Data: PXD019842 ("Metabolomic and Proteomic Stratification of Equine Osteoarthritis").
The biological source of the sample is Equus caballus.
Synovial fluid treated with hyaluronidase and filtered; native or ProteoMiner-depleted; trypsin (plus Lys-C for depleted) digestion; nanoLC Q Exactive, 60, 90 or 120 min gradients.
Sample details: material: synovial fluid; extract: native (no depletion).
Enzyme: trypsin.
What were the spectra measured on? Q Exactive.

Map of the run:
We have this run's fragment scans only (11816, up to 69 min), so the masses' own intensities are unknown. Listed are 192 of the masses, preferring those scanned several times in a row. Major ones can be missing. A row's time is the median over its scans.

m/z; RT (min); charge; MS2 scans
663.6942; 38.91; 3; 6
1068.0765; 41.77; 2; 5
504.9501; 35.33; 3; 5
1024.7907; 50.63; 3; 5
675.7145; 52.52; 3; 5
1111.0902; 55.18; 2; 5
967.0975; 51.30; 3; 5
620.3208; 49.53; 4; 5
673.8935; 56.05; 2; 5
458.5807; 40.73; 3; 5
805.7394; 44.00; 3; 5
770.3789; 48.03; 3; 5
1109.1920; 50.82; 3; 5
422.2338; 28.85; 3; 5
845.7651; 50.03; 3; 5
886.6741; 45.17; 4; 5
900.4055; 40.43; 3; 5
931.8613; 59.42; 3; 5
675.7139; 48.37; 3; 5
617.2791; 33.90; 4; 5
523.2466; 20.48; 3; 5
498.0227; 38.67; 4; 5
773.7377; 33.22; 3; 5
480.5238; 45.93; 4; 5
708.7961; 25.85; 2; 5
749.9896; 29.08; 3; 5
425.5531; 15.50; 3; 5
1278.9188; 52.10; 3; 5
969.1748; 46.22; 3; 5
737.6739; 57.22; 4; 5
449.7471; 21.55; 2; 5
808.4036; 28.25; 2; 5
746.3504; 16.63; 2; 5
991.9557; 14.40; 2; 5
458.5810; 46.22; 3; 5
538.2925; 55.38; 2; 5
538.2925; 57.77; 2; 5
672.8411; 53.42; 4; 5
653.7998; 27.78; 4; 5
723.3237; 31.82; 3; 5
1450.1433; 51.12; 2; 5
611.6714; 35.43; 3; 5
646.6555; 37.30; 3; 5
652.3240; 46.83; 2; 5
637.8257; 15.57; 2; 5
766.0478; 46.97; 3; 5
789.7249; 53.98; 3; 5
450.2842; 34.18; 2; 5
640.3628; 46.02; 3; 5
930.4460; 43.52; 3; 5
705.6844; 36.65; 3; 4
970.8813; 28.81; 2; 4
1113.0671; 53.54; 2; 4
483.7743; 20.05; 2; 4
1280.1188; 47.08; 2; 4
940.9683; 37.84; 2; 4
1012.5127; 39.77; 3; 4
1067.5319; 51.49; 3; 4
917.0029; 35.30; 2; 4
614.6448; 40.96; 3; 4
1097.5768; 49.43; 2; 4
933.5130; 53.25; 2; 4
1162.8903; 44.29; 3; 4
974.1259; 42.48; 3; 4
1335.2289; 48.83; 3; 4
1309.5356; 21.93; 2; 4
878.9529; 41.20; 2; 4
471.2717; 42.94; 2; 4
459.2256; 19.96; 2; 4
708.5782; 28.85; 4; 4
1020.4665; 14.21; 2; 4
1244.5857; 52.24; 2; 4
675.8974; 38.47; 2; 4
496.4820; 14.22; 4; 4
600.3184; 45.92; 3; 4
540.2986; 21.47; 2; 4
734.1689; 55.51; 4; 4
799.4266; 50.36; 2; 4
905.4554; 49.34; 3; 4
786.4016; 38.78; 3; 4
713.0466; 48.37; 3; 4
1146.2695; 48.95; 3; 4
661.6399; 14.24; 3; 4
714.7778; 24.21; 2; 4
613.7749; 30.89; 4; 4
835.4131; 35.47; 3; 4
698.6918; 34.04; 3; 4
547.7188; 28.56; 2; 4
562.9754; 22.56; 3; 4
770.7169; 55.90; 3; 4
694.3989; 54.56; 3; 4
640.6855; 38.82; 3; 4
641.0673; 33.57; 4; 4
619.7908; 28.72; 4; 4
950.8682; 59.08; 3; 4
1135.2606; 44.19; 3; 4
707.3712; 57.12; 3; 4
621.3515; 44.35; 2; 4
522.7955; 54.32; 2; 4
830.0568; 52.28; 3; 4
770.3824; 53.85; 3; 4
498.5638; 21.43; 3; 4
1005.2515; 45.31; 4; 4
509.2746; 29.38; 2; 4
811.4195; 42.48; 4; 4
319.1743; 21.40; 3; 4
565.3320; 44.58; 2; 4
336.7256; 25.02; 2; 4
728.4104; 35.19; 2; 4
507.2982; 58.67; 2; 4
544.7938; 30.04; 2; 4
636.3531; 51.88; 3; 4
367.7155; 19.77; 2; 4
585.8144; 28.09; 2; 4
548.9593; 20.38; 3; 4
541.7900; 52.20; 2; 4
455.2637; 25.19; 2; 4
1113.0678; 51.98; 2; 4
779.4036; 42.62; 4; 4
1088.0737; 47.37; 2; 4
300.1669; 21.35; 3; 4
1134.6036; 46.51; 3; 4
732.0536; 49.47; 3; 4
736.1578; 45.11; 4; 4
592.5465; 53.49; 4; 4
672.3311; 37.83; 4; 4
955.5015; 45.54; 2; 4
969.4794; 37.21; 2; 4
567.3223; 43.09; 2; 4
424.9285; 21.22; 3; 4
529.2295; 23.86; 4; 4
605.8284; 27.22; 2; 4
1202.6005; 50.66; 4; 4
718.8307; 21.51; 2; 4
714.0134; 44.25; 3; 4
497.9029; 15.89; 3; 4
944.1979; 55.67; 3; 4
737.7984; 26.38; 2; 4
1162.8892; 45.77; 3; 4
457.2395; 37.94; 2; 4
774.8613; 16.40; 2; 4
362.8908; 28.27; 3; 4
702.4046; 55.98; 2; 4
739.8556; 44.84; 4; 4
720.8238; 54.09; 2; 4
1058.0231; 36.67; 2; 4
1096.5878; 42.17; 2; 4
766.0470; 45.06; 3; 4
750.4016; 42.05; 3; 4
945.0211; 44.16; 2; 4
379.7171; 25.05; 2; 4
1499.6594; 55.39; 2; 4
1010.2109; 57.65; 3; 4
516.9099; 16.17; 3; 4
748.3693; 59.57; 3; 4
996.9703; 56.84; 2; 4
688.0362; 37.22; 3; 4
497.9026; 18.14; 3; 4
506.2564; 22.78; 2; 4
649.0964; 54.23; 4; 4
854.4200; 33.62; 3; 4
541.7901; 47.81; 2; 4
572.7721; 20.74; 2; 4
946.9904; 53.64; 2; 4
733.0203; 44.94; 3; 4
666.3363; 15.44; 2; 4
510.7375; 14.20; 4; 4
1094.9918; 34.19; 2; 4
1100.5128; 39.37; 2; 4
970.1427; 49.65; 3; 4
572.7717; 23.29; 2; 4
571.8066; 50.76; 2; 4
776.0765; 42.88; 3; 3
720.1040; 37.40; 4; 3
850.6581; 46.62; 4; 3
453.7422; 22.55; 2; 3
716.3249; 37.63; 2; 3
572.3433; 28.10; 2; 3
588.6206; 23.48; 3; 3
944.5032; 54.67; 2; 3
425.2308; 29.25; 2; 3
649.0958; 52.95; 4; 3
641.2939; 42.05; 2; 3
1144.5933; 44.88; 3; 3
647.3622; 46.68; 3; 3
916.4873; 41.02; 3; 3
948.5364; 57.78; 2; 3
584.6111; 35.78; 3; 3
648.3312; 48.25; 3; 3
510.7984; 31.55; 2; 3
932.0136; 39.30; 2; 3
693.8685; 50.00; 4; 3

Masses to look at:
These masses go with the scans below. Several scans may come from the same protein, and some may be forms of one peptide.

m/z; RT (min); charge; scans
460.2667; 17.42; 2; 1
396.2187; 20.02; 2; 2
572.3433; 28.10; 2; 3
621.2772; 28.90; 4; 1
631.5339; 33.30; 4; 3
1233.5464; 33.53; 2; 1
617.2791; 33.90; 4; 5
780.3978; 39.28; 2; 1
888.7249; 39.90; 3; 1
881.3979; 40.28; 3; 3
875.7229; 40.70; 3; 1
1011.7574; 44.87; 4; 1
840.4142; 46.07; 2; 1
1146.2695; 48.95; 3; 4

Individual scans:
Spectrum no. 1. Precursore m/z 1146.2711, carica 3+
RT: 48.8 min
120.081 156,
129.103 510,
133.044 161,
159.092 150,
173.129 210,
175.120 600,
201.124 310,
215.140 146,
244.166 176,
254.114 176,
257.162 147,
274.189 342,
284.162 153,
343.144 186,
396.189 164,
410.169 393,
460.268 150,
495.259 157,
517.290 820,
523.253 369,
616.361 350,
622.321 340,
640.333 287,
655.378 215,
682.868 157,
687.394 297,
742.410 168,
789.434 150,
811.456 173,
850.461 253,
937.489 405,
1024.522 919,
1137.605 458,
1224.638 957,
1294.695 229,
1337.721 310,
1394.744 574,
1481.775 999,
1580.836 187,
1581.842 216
Peaks accounted for: 175.12 [y1 +R], 274.19 [y2 +V], 460.27 [y3 +W], 517.29 [y4 +G], 616.36 [y5 +V], 687.39 [y6 +A], 850.46 [y7 +Y], 937.49 [y8 +S], 1024.52 [y9 +S], 1137.61 [y10 +L], 1224.64 [y11 +S], 1337.72 [y12 +L], 1394.74 [y13 +G], 1481.78 [y14 +S], 1580.84 [y15 +V], 640.33 [b7], 1294.70 [b13], 257.16 [y2-NH3], 410.17 [b5-H2O], 523.25 [b6-H2O], 622.32 [b7-H2O], 789.43 [b16-H2O++], 173.13 [internal LS-CO], 201.12 [internal LS], 215.14 [internal TL], 133.04 [imm. C(cam)], 159.09 [imm. W], 1581.84 [y15 13C]
Putative IDs:
1) ESGPGLVKPSQTLSLTC(cam)TVSGLSLSSYAVGWVR - 0.75

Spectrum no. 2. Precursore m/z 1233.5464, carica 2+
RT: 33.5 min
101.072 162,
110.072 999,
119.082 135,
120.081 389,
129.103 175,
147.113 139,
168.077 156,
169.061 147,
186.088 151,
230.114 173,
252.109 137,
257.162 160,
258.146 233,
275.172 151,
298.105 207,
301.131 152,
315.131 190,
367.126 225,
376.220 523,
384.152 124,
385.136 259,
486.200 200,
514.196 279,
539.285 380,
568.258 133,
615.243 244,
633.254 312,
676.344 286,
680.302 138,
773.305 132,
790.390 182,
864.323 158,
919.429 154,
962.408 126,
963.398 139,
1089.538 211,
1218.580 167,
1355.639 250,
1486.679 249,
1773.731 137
Peaks accounted for: 147.11 [y1 +K], 275.17 [y2 +Q], 376.22 [y3 +T], 539.29 [y4 +Y], 676.34 [y5 +H], 790.39 [y6 +N], 919.43 [y7 +E], 1089.54 [y9 +AV], 1218.58 [y10 +E], 1355.64 [y11 +H], 1486.68 [y12 +M], 186.09 [b2 +QG], 315.13 [b3 +E], 129.10 [y1-H2O], 257.16 [y2-H2O], 258.15 [y2-NH3], 168.08 [b2-H2O], 169.06 [b2-NH3], 298.11 [b3-NH3], 384.15 [b4-H2O], 385.14 [b4-NH3], 633.25 [b6-NH3], 864.32 [b8-NH3], 962.41 [b9-H2O], 963.40 [b9-NH3], 1773.73 [b16-NH3], 101.07 [a1], 230.11 [internal TQ], 252.11 [internal NH], 301.13 [internal HY], 110.07 [imm. H], 120.08 [imm. F]
Putative IDs:
1) QGESFTC(cam)AVMHEAVENHYTQK - 0.99

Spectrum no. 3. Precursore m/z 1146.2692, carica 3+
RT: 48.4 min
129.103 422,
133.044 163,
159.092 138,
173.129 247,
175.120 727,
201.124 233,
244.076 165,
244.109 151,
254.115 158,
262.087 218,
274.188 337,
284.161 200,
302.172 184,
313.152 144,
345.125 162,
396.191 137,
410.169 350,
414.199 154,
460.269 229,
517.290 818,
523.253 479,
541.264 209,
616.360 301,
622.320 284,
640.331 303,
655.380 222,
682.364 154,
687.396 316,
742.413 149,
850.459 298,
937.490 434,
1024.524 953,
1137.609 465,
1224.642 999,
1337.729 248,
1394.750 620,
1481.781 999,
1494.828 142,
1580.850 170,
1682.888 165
Peaks accounted for: 175.12 [y1 +R], 274.19 [y2 +V], 460.27 [y3 +W], 517.29 [y4 +G], 616.36 [y5 +V], 687.40 [y6 +A], 850.46 [y7 +Y], 937.49 [y8 +S], 1024.52 [y9 +S], 1137.61 [y10 +L], 1224.64 [y11 +S], 1337.73 [y12 +L], 1394.75 [y13 +G], 1481.78 [y14 +S], 1580.85 [y15 +V], 541.26 [b6], 640.33 [b7 +V], 1494.83 [b15], 410.17 [b5-H2O], 523.25 [b6-H2O], 622.32 [b7-H2O], 682.36 [b14-H2O++], 173.13 [internal LS-CO], 201.12 [internal LS], 244.08 [internal TC(cam)-H2O], 244.11 [internal GW], 262.09 [internal TC(cam)], 284.16 [internal TLS-H2O], 302.17 [internal TLS], 313.15 [internal PSQ], 414.20 [internal PSQT], 133.04 [imm. C(cam)], 159.09 [imm. W]
Putative IDs:
1) ESGPGLVKPSQTLSLTC(cam)TVSGLSLSSYAVGWVR - 0.75

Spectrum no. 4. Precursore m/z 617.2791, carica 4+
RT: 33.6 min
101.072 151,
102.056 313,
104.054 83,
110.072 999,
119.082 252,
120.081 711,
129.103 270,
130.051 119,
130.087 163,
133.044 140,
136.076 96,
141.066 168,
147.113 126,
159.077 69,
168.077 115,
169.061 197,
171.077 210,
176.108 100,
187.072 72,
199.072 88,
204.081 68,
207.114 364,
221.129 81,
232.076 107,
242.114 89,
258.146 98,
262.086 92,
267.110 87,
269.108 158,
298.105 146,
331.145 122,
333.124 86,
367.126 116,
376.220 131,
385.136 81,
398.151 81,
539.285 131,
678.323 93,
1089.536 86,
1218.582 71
The same neutral mass as scan 2, in a different charge state and at about the same time. The peaks in common include scan 2's y1, y3, y4, y9 and y10.
Peaks accounted for: 147.11 [y1 +K], 376.22 [y3 +TQ], 539.29 [y4 +Y], 1089.54 [y9], 1218.58 [y10 +E], 678.32 [y11++ +H], 129.10 [y1-H2O], 130.09 [y1-NH3], 258.15 [y2-NH3], 168.08 [b2-H2O], 169.06 [b2-NH3], 298.11 [b3-NH3], 385.14 [b4-NH3], 101.07 [a1], 159.08 [internal GE-CO], 187.07 [internal GE], 204.08 [internal C(cam)A-CO], 232.08 [internal C(cam)A], 262.09 [internal TC(cam)], 267.11 [internal HE], 269.11 [internal MH], 331.15 [internal C(cam)AV], 333.12 [internal TC(cam)A], 398.15 [internal MHE], 102.06 [imm. E], 104.05 [imm. M], 110.07 [imm. H], 120.08 [imm. F], 133.04 [imm. C(cam)], 136.08 [imm. Y]
Putative IDs:
1) QGESFTC(cam)AVMHEAVENHYTQK - 0.90

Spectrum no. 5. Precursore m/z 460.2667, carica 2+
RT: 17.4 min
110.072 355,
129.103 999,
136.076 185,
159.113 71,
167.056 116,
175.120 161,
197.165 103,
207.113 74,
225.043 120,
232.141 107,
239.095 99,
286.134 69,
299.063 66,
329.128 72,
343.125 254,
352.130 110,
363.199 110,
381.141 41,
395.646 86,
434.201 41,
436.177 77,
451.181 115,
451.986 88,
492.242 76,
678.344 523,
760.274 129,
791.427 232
Peaks accounted for: 175.12 [y1 +R], 363.20 [y3 +TS], 492.24 [y4 +E], 678.34 [y6 +SV], 791.43 [y7 +L]
Putative IDs:
1) KLSVETSR - 0.99

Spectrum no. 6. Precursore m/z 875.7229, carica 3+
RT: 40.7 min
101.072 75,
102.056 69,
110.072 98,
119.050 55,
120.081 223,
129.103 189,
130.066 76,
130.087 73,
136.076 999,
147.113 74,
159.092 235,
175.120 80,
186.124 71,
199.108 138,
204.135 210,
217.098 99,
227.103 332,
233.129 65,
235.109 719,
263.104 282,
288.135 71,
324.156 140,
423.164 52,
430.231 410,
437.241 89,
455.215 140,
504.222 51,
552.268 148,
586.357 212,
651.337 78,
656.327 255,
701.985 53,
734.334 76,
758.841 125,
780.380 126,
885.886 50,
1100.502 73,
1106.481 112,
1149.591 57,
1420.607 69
Peaks accounted for: 147.11 [y1 +K], 204.14 [y2 +G], 430.23 [y4 +PE], 656.33 [y6 +PE], 1106.48 [y10], 1420.61 [y12 +WQ], 1100.50 [y19++], 263.10 [b2 +DF], 129.10 [y1-H2O], 130.09 [y1-NH3], 186.12 [y2-H2O], 235.11 [a2], 199.11 [internal PE-CO], 227.10 [internal PE], 324.16 [internal PPE], 437.24 [internal PPEI], 455.22 [internal PEID], 552.27 [internal PPEID], 651.34 [internal PPEIDV], 101.07 [imm. Q], 102.06 [imm. E], 110.07 [imm. H], 120.08 [imm. F], 136.08 [imm. Y], 159.09 [imm. W]
Putative IDs:
1) DFYPPEIDVEWQSN(-nh3)EHPEPEGK - 0.35

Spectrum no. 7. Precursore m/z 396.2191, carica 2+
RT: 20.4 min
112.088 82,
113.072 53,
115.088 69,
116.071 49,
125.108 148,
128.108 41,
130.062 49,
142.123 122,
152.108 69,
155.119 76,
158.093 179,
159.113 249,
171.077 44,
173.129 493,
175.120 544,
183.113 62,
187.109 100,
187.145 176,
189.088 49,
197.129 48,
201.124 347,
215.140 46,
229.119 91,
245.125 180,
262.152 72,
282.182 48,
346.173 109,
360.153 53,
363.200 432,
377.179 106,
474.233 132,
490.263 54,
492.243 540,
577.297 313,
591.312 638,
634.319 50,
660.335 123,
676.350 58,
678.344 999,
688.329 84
Against scan 5, this peptide measures about 128.10 Da lighter. Shared peaks include scan 5's y1, y3, y4 and y6.
Peaks accounted for: 175.12 [y1 +R], 262.15 [y2 +S], 363.20 [y3 +T], 492.24 [y4 +E], 591.31 [y5 +V], 678.34 [y6 +S], 201.12 [b2 +LS], 158.09 [y1-NH3], 245.13 [y2-NH3], 346.17 [y3-NH3], 474.23 [y4-H2O], 660.34 [y6-H2O], 183.11 [b2-H2O], 282.18 [b3-H2O], 173.13 [a2], 159.11 [internal SV-CO], 171.08 [internal TS-H2O], 187.11 [internal SV], 189.09 [internal TS], 229.12 [internal VE], 112.09 [imm. R-NH3]
Putative IDs:
1) LSVETSR - 0.99

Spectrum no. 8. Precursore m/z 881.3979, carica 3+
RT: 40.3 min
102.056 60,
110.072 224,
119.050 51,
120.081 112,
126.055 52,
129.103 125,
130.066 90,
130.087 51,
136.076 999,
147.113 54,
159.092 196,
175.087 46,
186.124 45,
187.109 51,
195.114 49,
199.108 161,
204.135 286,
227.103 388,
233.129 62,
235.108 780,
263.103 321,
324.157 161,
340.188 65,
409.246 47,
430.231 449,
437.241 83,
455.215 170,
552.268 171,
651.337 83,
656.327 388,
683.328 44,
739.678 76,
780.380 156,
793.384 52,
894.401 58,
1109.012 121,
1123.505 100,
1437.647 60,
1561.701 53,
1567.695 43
Peaks accounted for: 147.11 [y1 +K], 204.14 [y2 +G], 430.23 [y4 +PE], 656.33 [y6 +PE], 793.38 [y7 +H], 1123.51 [y10 +SNE], 1437.65 [y12 +WQ], 1109.01 [y19++], 739.68 [y19+++], 263.10 [b2 +DF], 129.10 [y1-H2O], 130.09 [y1-NH3], 186.12 [y2-H2O], 187.11 [y2-NH3], 235.11 [a2], 195.11 [internal PP], 199.11 [internal PE-CO], 227.10 [internal PE], 324.16 [internal PPE], 340.19 [internal PEI], 437.24 [internal PPEI], 455.22 [internal PEID], 552.27 [internal PPEID], 651.34 [internal PPEIDV], 683.33 [internal PEIDVE], 102.06 [imm. E], 110.07 [imm. H], 120.08 [imm. F], 136.08 [imm. Y], 159.09 [imm. W]
Putative IDs:
1) DFYPPEIDVEWQSNEHPEPEGK - 0.90

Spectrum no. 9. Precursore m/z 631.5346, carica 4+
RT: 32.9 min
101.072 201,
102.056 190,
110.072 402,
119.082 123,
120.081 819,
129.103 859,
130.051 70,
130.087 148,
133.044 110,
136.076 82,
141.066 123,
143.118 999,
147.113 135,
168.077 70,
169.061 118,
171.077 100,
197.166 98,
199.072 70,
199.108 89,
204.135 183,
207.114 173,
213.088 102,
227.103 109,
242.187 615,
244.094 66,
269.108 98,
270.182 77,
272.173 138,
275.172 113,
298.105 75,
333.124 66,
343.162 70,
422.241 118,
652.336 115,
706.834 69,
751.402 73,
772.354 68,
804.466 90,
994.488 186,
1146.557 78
Peaks accounted for: 147.11 [y1 +K], 275.17 [y2 +Q], 1146.56 [y9], 706.83 [y11++ +HE], 772.35 [y12++ +M], 129.10 [y1-H2O], 130.09 [y1-NH3], 168.08 [b2-H2O], 169.06 [b2-NH3], 298.11 [b3-NH3], 101.07 [a1], 333.12 [internal TC(cam)A], 343.16 [internal VEN], 102.06 [imm. E], 110.07 [imm. H], 120.08 [imm. F], 133.04 [imm. C(cam)], 136.08 [imm. Y]
Putative IDs:
1) QGESFTC(cam)AVMHEAVENH(cam)YTQK - 0.25
2) QGESFTC(cam)AVMHEAVE(cam)NHYTQK - 0.10
The fragments leave the site open.

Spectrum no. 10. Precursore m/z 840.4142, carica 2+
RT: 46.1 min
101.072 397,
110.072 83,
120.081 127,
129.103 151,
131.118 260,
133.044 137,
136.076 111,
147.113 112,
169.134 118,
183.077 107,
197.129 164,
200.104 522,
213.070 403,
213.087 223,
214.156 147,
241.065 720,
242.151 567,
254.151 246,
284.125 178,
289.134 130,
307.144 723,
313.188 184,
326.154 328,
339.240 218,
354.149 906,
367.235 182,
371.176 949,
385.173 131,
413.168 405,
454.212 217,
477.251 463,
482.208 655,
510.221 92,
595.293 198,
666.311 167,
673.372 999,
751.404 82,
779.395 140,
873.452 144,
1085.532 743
Peaks accounted for: 147.11 [y1 +K], 307.14 [y2 +C(cam)], 477.25 [y4 +GI], 673.37 [y6 +PV], 873.45 [y8 +AE], 1085.53 [y10 +PD], 241.07 [b2 +C(pyrocam)P], 354.15 [b3 +L], 482.21 [b4 +Q], 595.29 [b5 +L], 129.10 [y1-H2O], 289.13 [y2-H2O], 213.07 [a2], 326.15 [a3], 454.21 [a4], 169.13 [internal PV-CO], 197.13 [internal PV], 213.09 [internal PD], 214.16 [internal LQ-CO], 242.15 [internal LQ], 254.15 [internal PVG], 284.13 [internal PDA], 367.24 [internal PVGI], 413.17 [internal PDAE], 510.22 [internal PDAEP], 101.07 [imm. Q], 133.04 [imm. C(cam)]
Putative IDs:
1) C(pyrocam)PLQLPDAEPVGIC(cam)K - 0.75

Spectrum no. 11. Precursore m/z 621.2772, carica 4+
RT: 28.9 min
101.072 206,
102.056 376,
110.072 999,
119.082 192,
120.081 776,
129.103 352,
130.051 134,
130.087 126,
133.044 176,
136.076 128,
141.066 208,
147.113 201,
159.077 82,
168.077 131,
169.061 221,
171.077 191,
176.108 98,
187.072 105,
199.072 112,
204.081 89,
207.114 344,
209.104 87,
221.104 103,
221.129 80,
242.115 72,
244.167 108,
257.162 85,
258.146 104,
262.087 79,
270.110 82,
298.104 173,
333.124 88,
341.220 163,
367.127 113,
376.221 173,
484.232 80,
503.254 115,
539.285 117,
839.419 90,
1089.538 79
Relative to scan 4, this peptide measures about 15.99 Da heavier. Recurring here: scan 4's y1, y3, y4 and y9.
Peaks accounted for: 147.11 [y1 +K], 376.22 [y3 +TQ], 539.29 [y4 +Y], 1089.54 [y9], 129.10 [y1-H2O], 130.09 [y1-NH3], 257.16 [y2-H2O], 258.15 [y2-NH3], 168.08 [b2-H2O], 169.06 [b2-NH3], 298.10 [b3-NH3], 101.07 [a1], 159.08 [internal GE-CO], 187.07 [internal GE], 262.09 [internal TC(cam)], 333.12 [internal TC(cam)A], 102.06 [imm. E], 110.07 [imm. H], 120.08 [imm. F], 133.04 [imm. C(cam)], 136.08 [imm. Y]
Putative IDs:
1) QGESFTC(cam)AVM(ox)HEAVENHYTQK - 0.60

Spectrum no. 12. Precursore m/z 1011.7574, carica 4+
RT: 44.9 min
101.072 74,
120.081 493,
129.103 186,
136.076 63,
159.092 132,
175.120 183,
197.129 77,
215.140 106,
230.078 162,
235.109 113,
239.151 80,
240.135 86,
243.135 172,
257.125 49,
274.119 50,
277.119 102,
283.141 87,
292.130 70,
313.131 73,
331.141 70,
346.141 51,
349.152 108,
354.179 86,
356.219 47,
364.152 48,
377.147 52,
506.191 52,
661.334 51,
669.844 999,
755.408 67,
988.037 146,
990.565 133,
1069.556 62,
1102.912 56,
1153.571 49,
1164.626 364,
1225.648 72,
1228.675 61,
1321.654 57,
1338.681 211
Peaks accounted for: 175.12 [y1 +R], 755.41 [y7], 1338.68 [y12], 669.84 [y12++], 988.04 [y18++], 1164.63 [y22++], 1228.68 [y23++ +K], 230.08 [b3 +GGN(deam)], 377.15 [b4 +F], 506.19 [b5 +E], 1321.65 [y12-NH3], 661.33 [y12-NH3++], 349.15 [a4], 197.13 [internal PV], 235.11 [internal SF], 257.13 [internal QQ], 274.12 [internal SW], 277.12 [internal FE], 283.14 [internal PGQ], 292.13 [internal YQ], 313.13 [internal GSW-H2O], 331.14 [internal GSW], 346.14 [internal FES-H2O], 354.18 [internal PGQA], 364.15 [internal FES], 101.07 [imm. Q], 120.08 [imm. F], 136.08 [imm. Y], 159.09 [imm. W]
Putative IDs:
1) GGN(deam)FESFVGSWYQQKPGQAPVLVIDPSNERPSGIPER - 0.85

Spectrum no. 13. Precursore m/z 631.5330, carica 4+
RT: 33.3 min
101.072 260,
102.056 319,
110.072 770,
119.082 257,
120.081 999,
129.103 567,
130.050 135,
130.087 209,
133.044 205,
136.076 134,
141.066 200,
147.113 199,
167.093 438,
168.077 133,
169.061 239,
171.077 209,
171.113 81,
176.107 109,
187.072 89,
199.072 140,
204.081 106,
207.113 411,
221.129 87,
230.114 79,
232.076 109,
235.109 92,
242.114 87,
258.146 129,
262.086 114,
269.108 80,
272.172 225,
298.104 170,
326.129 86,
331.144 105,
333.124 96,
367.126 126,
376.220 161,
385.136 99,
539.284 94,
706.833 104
Peaks accounted for: 147.11 [y1 +K], 376.22 [y3 +TQ], 539.28 [y4 +Y], 706.83 [y11++], 129.10 [y1-H2O], 130.09 [y1-NH3], 258.15 [y2-NH3], 168.08 [b2-H2O], 169.06 [b2-NH3], 298.10 [b3-NH3], 385.14 [b4-NH3], 101.07 [a1], 171.11 [internal AV], 187.07 [internal GE], 204.08 [internal C(cam)A-CO], 207.11 [internal SF-CO], 230.11 [internal TQ], 232.08 [internal C(cam)A], 235.11 [internal SF], 262.09 [internal TC(cam)], 269.11 [internal MH], 331.14 [internal C(cam)AV], 333.12 [internal TC(cam)A], 102.06 [imm. E], 110.07 [imm. H], 120.08 [imm. F], 133.04 [imm. C(cam)], 136.08 [imm. Y]
Putative IDs:
1) QGESFTC(cam)AVMHEAVENH(cam)YTQK - 0.15
2) QGESFTC(cam)AVMH(cam)EAVENHYTQK - 0.15
The fragments leave the site open.

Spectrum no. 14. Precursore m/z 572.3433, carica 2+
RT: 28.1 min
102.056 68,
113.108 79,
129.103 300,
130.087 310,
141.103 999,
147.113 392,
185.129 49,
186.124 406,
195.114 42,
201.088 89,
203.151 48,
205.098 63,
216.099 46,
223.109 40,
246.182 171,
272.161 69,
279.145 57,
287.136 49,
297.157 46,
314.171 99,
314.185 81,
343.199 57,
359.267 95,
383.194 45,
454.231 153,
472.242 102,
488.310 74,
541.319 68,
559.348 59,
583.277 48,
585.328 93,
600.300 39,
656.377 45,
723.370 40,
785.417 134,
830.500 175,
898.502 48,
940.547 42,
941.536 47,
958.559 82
Peaks accounted for: 147.11 [y1 +K], 246.18 [y2 +V], 359.27 [y3 +L], 488.31 [y4 +E], 559.35 [y5 +A], 656.38 [b6], 785.42 [b7 +E], 898.50 [b8 +L], 129.10 [y1-H2O], 130.09 [y1-NH3], 314.17 [internal AEL], 102.06 [imm. E]
Putative IDs:
1) ISRLDAELVK - 0.99

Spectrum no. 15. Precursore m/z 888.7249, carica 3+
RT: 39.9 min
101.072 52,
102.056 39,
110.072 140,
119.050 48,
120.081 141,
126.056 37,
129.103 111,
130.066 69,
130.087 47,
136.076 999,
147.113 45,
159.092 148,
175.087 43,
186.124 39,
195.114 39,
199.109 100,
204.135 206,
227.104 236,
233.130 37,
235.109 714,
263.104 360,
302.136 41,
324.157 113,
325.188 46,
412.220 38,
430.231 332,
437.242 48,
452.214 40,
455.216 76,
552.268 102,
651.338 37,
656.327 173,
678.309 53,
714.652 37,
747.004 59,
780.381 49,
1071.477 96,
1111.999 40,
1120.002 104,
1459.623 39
Peaks accounted for: 147.11 [y1 +K], 204.14 [y2 +G], 430.23 [y4 +PE], 656.33 [y6 +PE], 1459.62 [y12], 1071.48 [y18++], 1120.00 [y19++ +P], 747.00 [y19+++], 263.10 [b2 +DF], 129.10 [y1-H2O], 130.09 [y1-NH3], 186.12 [y2-H2O], 412.22 [y4-H2O], 235.11 [a2], 195.11 [internal PP], 199.11 [internal PE-CO], 227.10 [internal PE], 324.16 [internal PPE], 437.24 [internal PPEI], 455.22 [internal PEID], 552.27 [internal PPEID], 651.34 [internal PPEIDV], 101.07 [imm. Q], 102.06 [imm. E], 110.07 [imm. H], 120.08 [imm. F], 136.08 [imm. Y], 159.09 [imm. W]
Putative IDs:
1) DFYPPEIDVEWQSNEHPEPEGK with a sodium ion in place of a proton (+21.982 Da) (unlocalised) - 0.40

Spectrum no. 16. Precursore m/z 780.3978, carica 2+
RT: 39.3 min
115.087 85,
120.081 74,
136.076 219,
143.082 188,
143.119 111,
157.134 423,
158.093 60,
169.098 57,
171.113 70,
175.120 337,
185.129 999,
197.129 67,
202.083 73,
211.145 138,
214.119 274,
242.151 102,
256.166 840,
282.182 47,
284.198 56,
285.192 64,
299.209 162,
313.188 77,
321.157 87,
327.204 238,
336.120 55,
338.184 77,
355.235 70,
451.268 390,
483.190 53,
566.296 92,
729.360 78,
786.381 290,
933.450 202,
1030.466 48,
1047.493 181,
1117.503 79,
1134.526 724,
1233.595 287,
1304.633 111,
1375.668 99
Peaks accounted for: 175.12 [y1 +R], 338.18 [y2 +Y], 451.27 [y3 +L], 566.30 [y4 +D], 729.36 [y5 +Y], 786.38 [y6 +G], 933.45 [y7 +F], 1047.49 [y8 +N], 1134.53 [y9 +S], 1233.60 [y10 +V], 1304.63 [y11 +A], 1375.67 [y12 +A], 185.13 [b2 +LA], 256.17 [b3 +A], 327.20 [b4 +A], 158.09 [y1-NH3], 321.16 [y2-NH3], 1030.47 [y8-NH3], 1117.50 [y9-NH3], 157.13 [a2], 299.21 [a4], 115.09 [internal AA-CO], 143.08 [internal AA], 143.12 [internal AV-CO], 171.11 [internal AV], 202.08 [internal SN], 214.12 [internal AAA], 242.15 [internal AAV], 313.19 [internal AAAV], 336.12 [internal GYD], 483.19 [internal FGYD], 120.08 [imm. F], 136.08 [imm. Y]
Putative IDs:
1) LAAAVSNFGYDLYR - 0.99

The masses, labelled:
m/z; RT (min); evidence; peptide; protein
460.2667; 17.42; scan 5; KLSVETSR; IGHM
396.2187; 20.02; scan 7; LSVETSR; IGHM
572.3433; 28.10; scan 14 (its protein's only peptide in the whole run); ISRLDAELVK; CHMP5 (rests on one peptide)
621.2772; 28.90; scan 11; QGESFTC(cam)AVM(ox)HEAVENHYTQK (uncertain); IGHM, if the peptide is right
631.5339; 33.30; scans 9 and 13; QGESFTC(cam)AVMHEAVENH(cam)YTQK (only a guess); IGHM, if the peptide is right
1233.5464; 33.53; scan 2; QGESFTC(cam)AVMHEAVENHYTQK; IGHM
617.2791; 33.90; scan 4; QGESFTC(cam)AVMHEAVENHYTQK; IGHM
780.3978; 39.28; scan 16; LAAAVSNFGYDLYR; SERPINF1
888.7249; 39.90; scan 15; DFYPPEIDVEWQSNEHPEPEGK, carrying a sodium ion in place of a proton (+21.982 Da) at an undetermined site (only a guess); IGHM, if the peptide is right
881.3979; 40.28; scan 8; DFYPPEIDVEWQSNEHPEPEGK; IGHM
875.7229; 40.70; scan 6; DFYPPEIDVEWQSN(-nh3)EHPEPEGK (only a guess); IGHM, if the peptide is right
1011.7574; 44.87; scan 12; GGN(deam)FESFVGSWYQQKPGQAPVLVIDPSNERPSGIPER; IGL
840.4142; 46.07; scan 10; C(pyrocam)PLQLPDAEPVGIC(cam)K (uncertain); FETUB, if the peptide is right
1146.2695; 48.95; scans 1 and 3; ESGPGLVKPSQTLSLTC(cam)TVSGLSLSSYAVGWVR (uncertain); -

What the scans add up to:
- Scans 2, 4, 5, 7 and 8: 4 peptides of Immunoglobulin heavy constant mu (IGHM, H9GZQ9). These scans cover residues 378-399, 418-425 and 428-448 of its 525 residues. Scans 6, 9, 11, 13 and 15 may belong here too.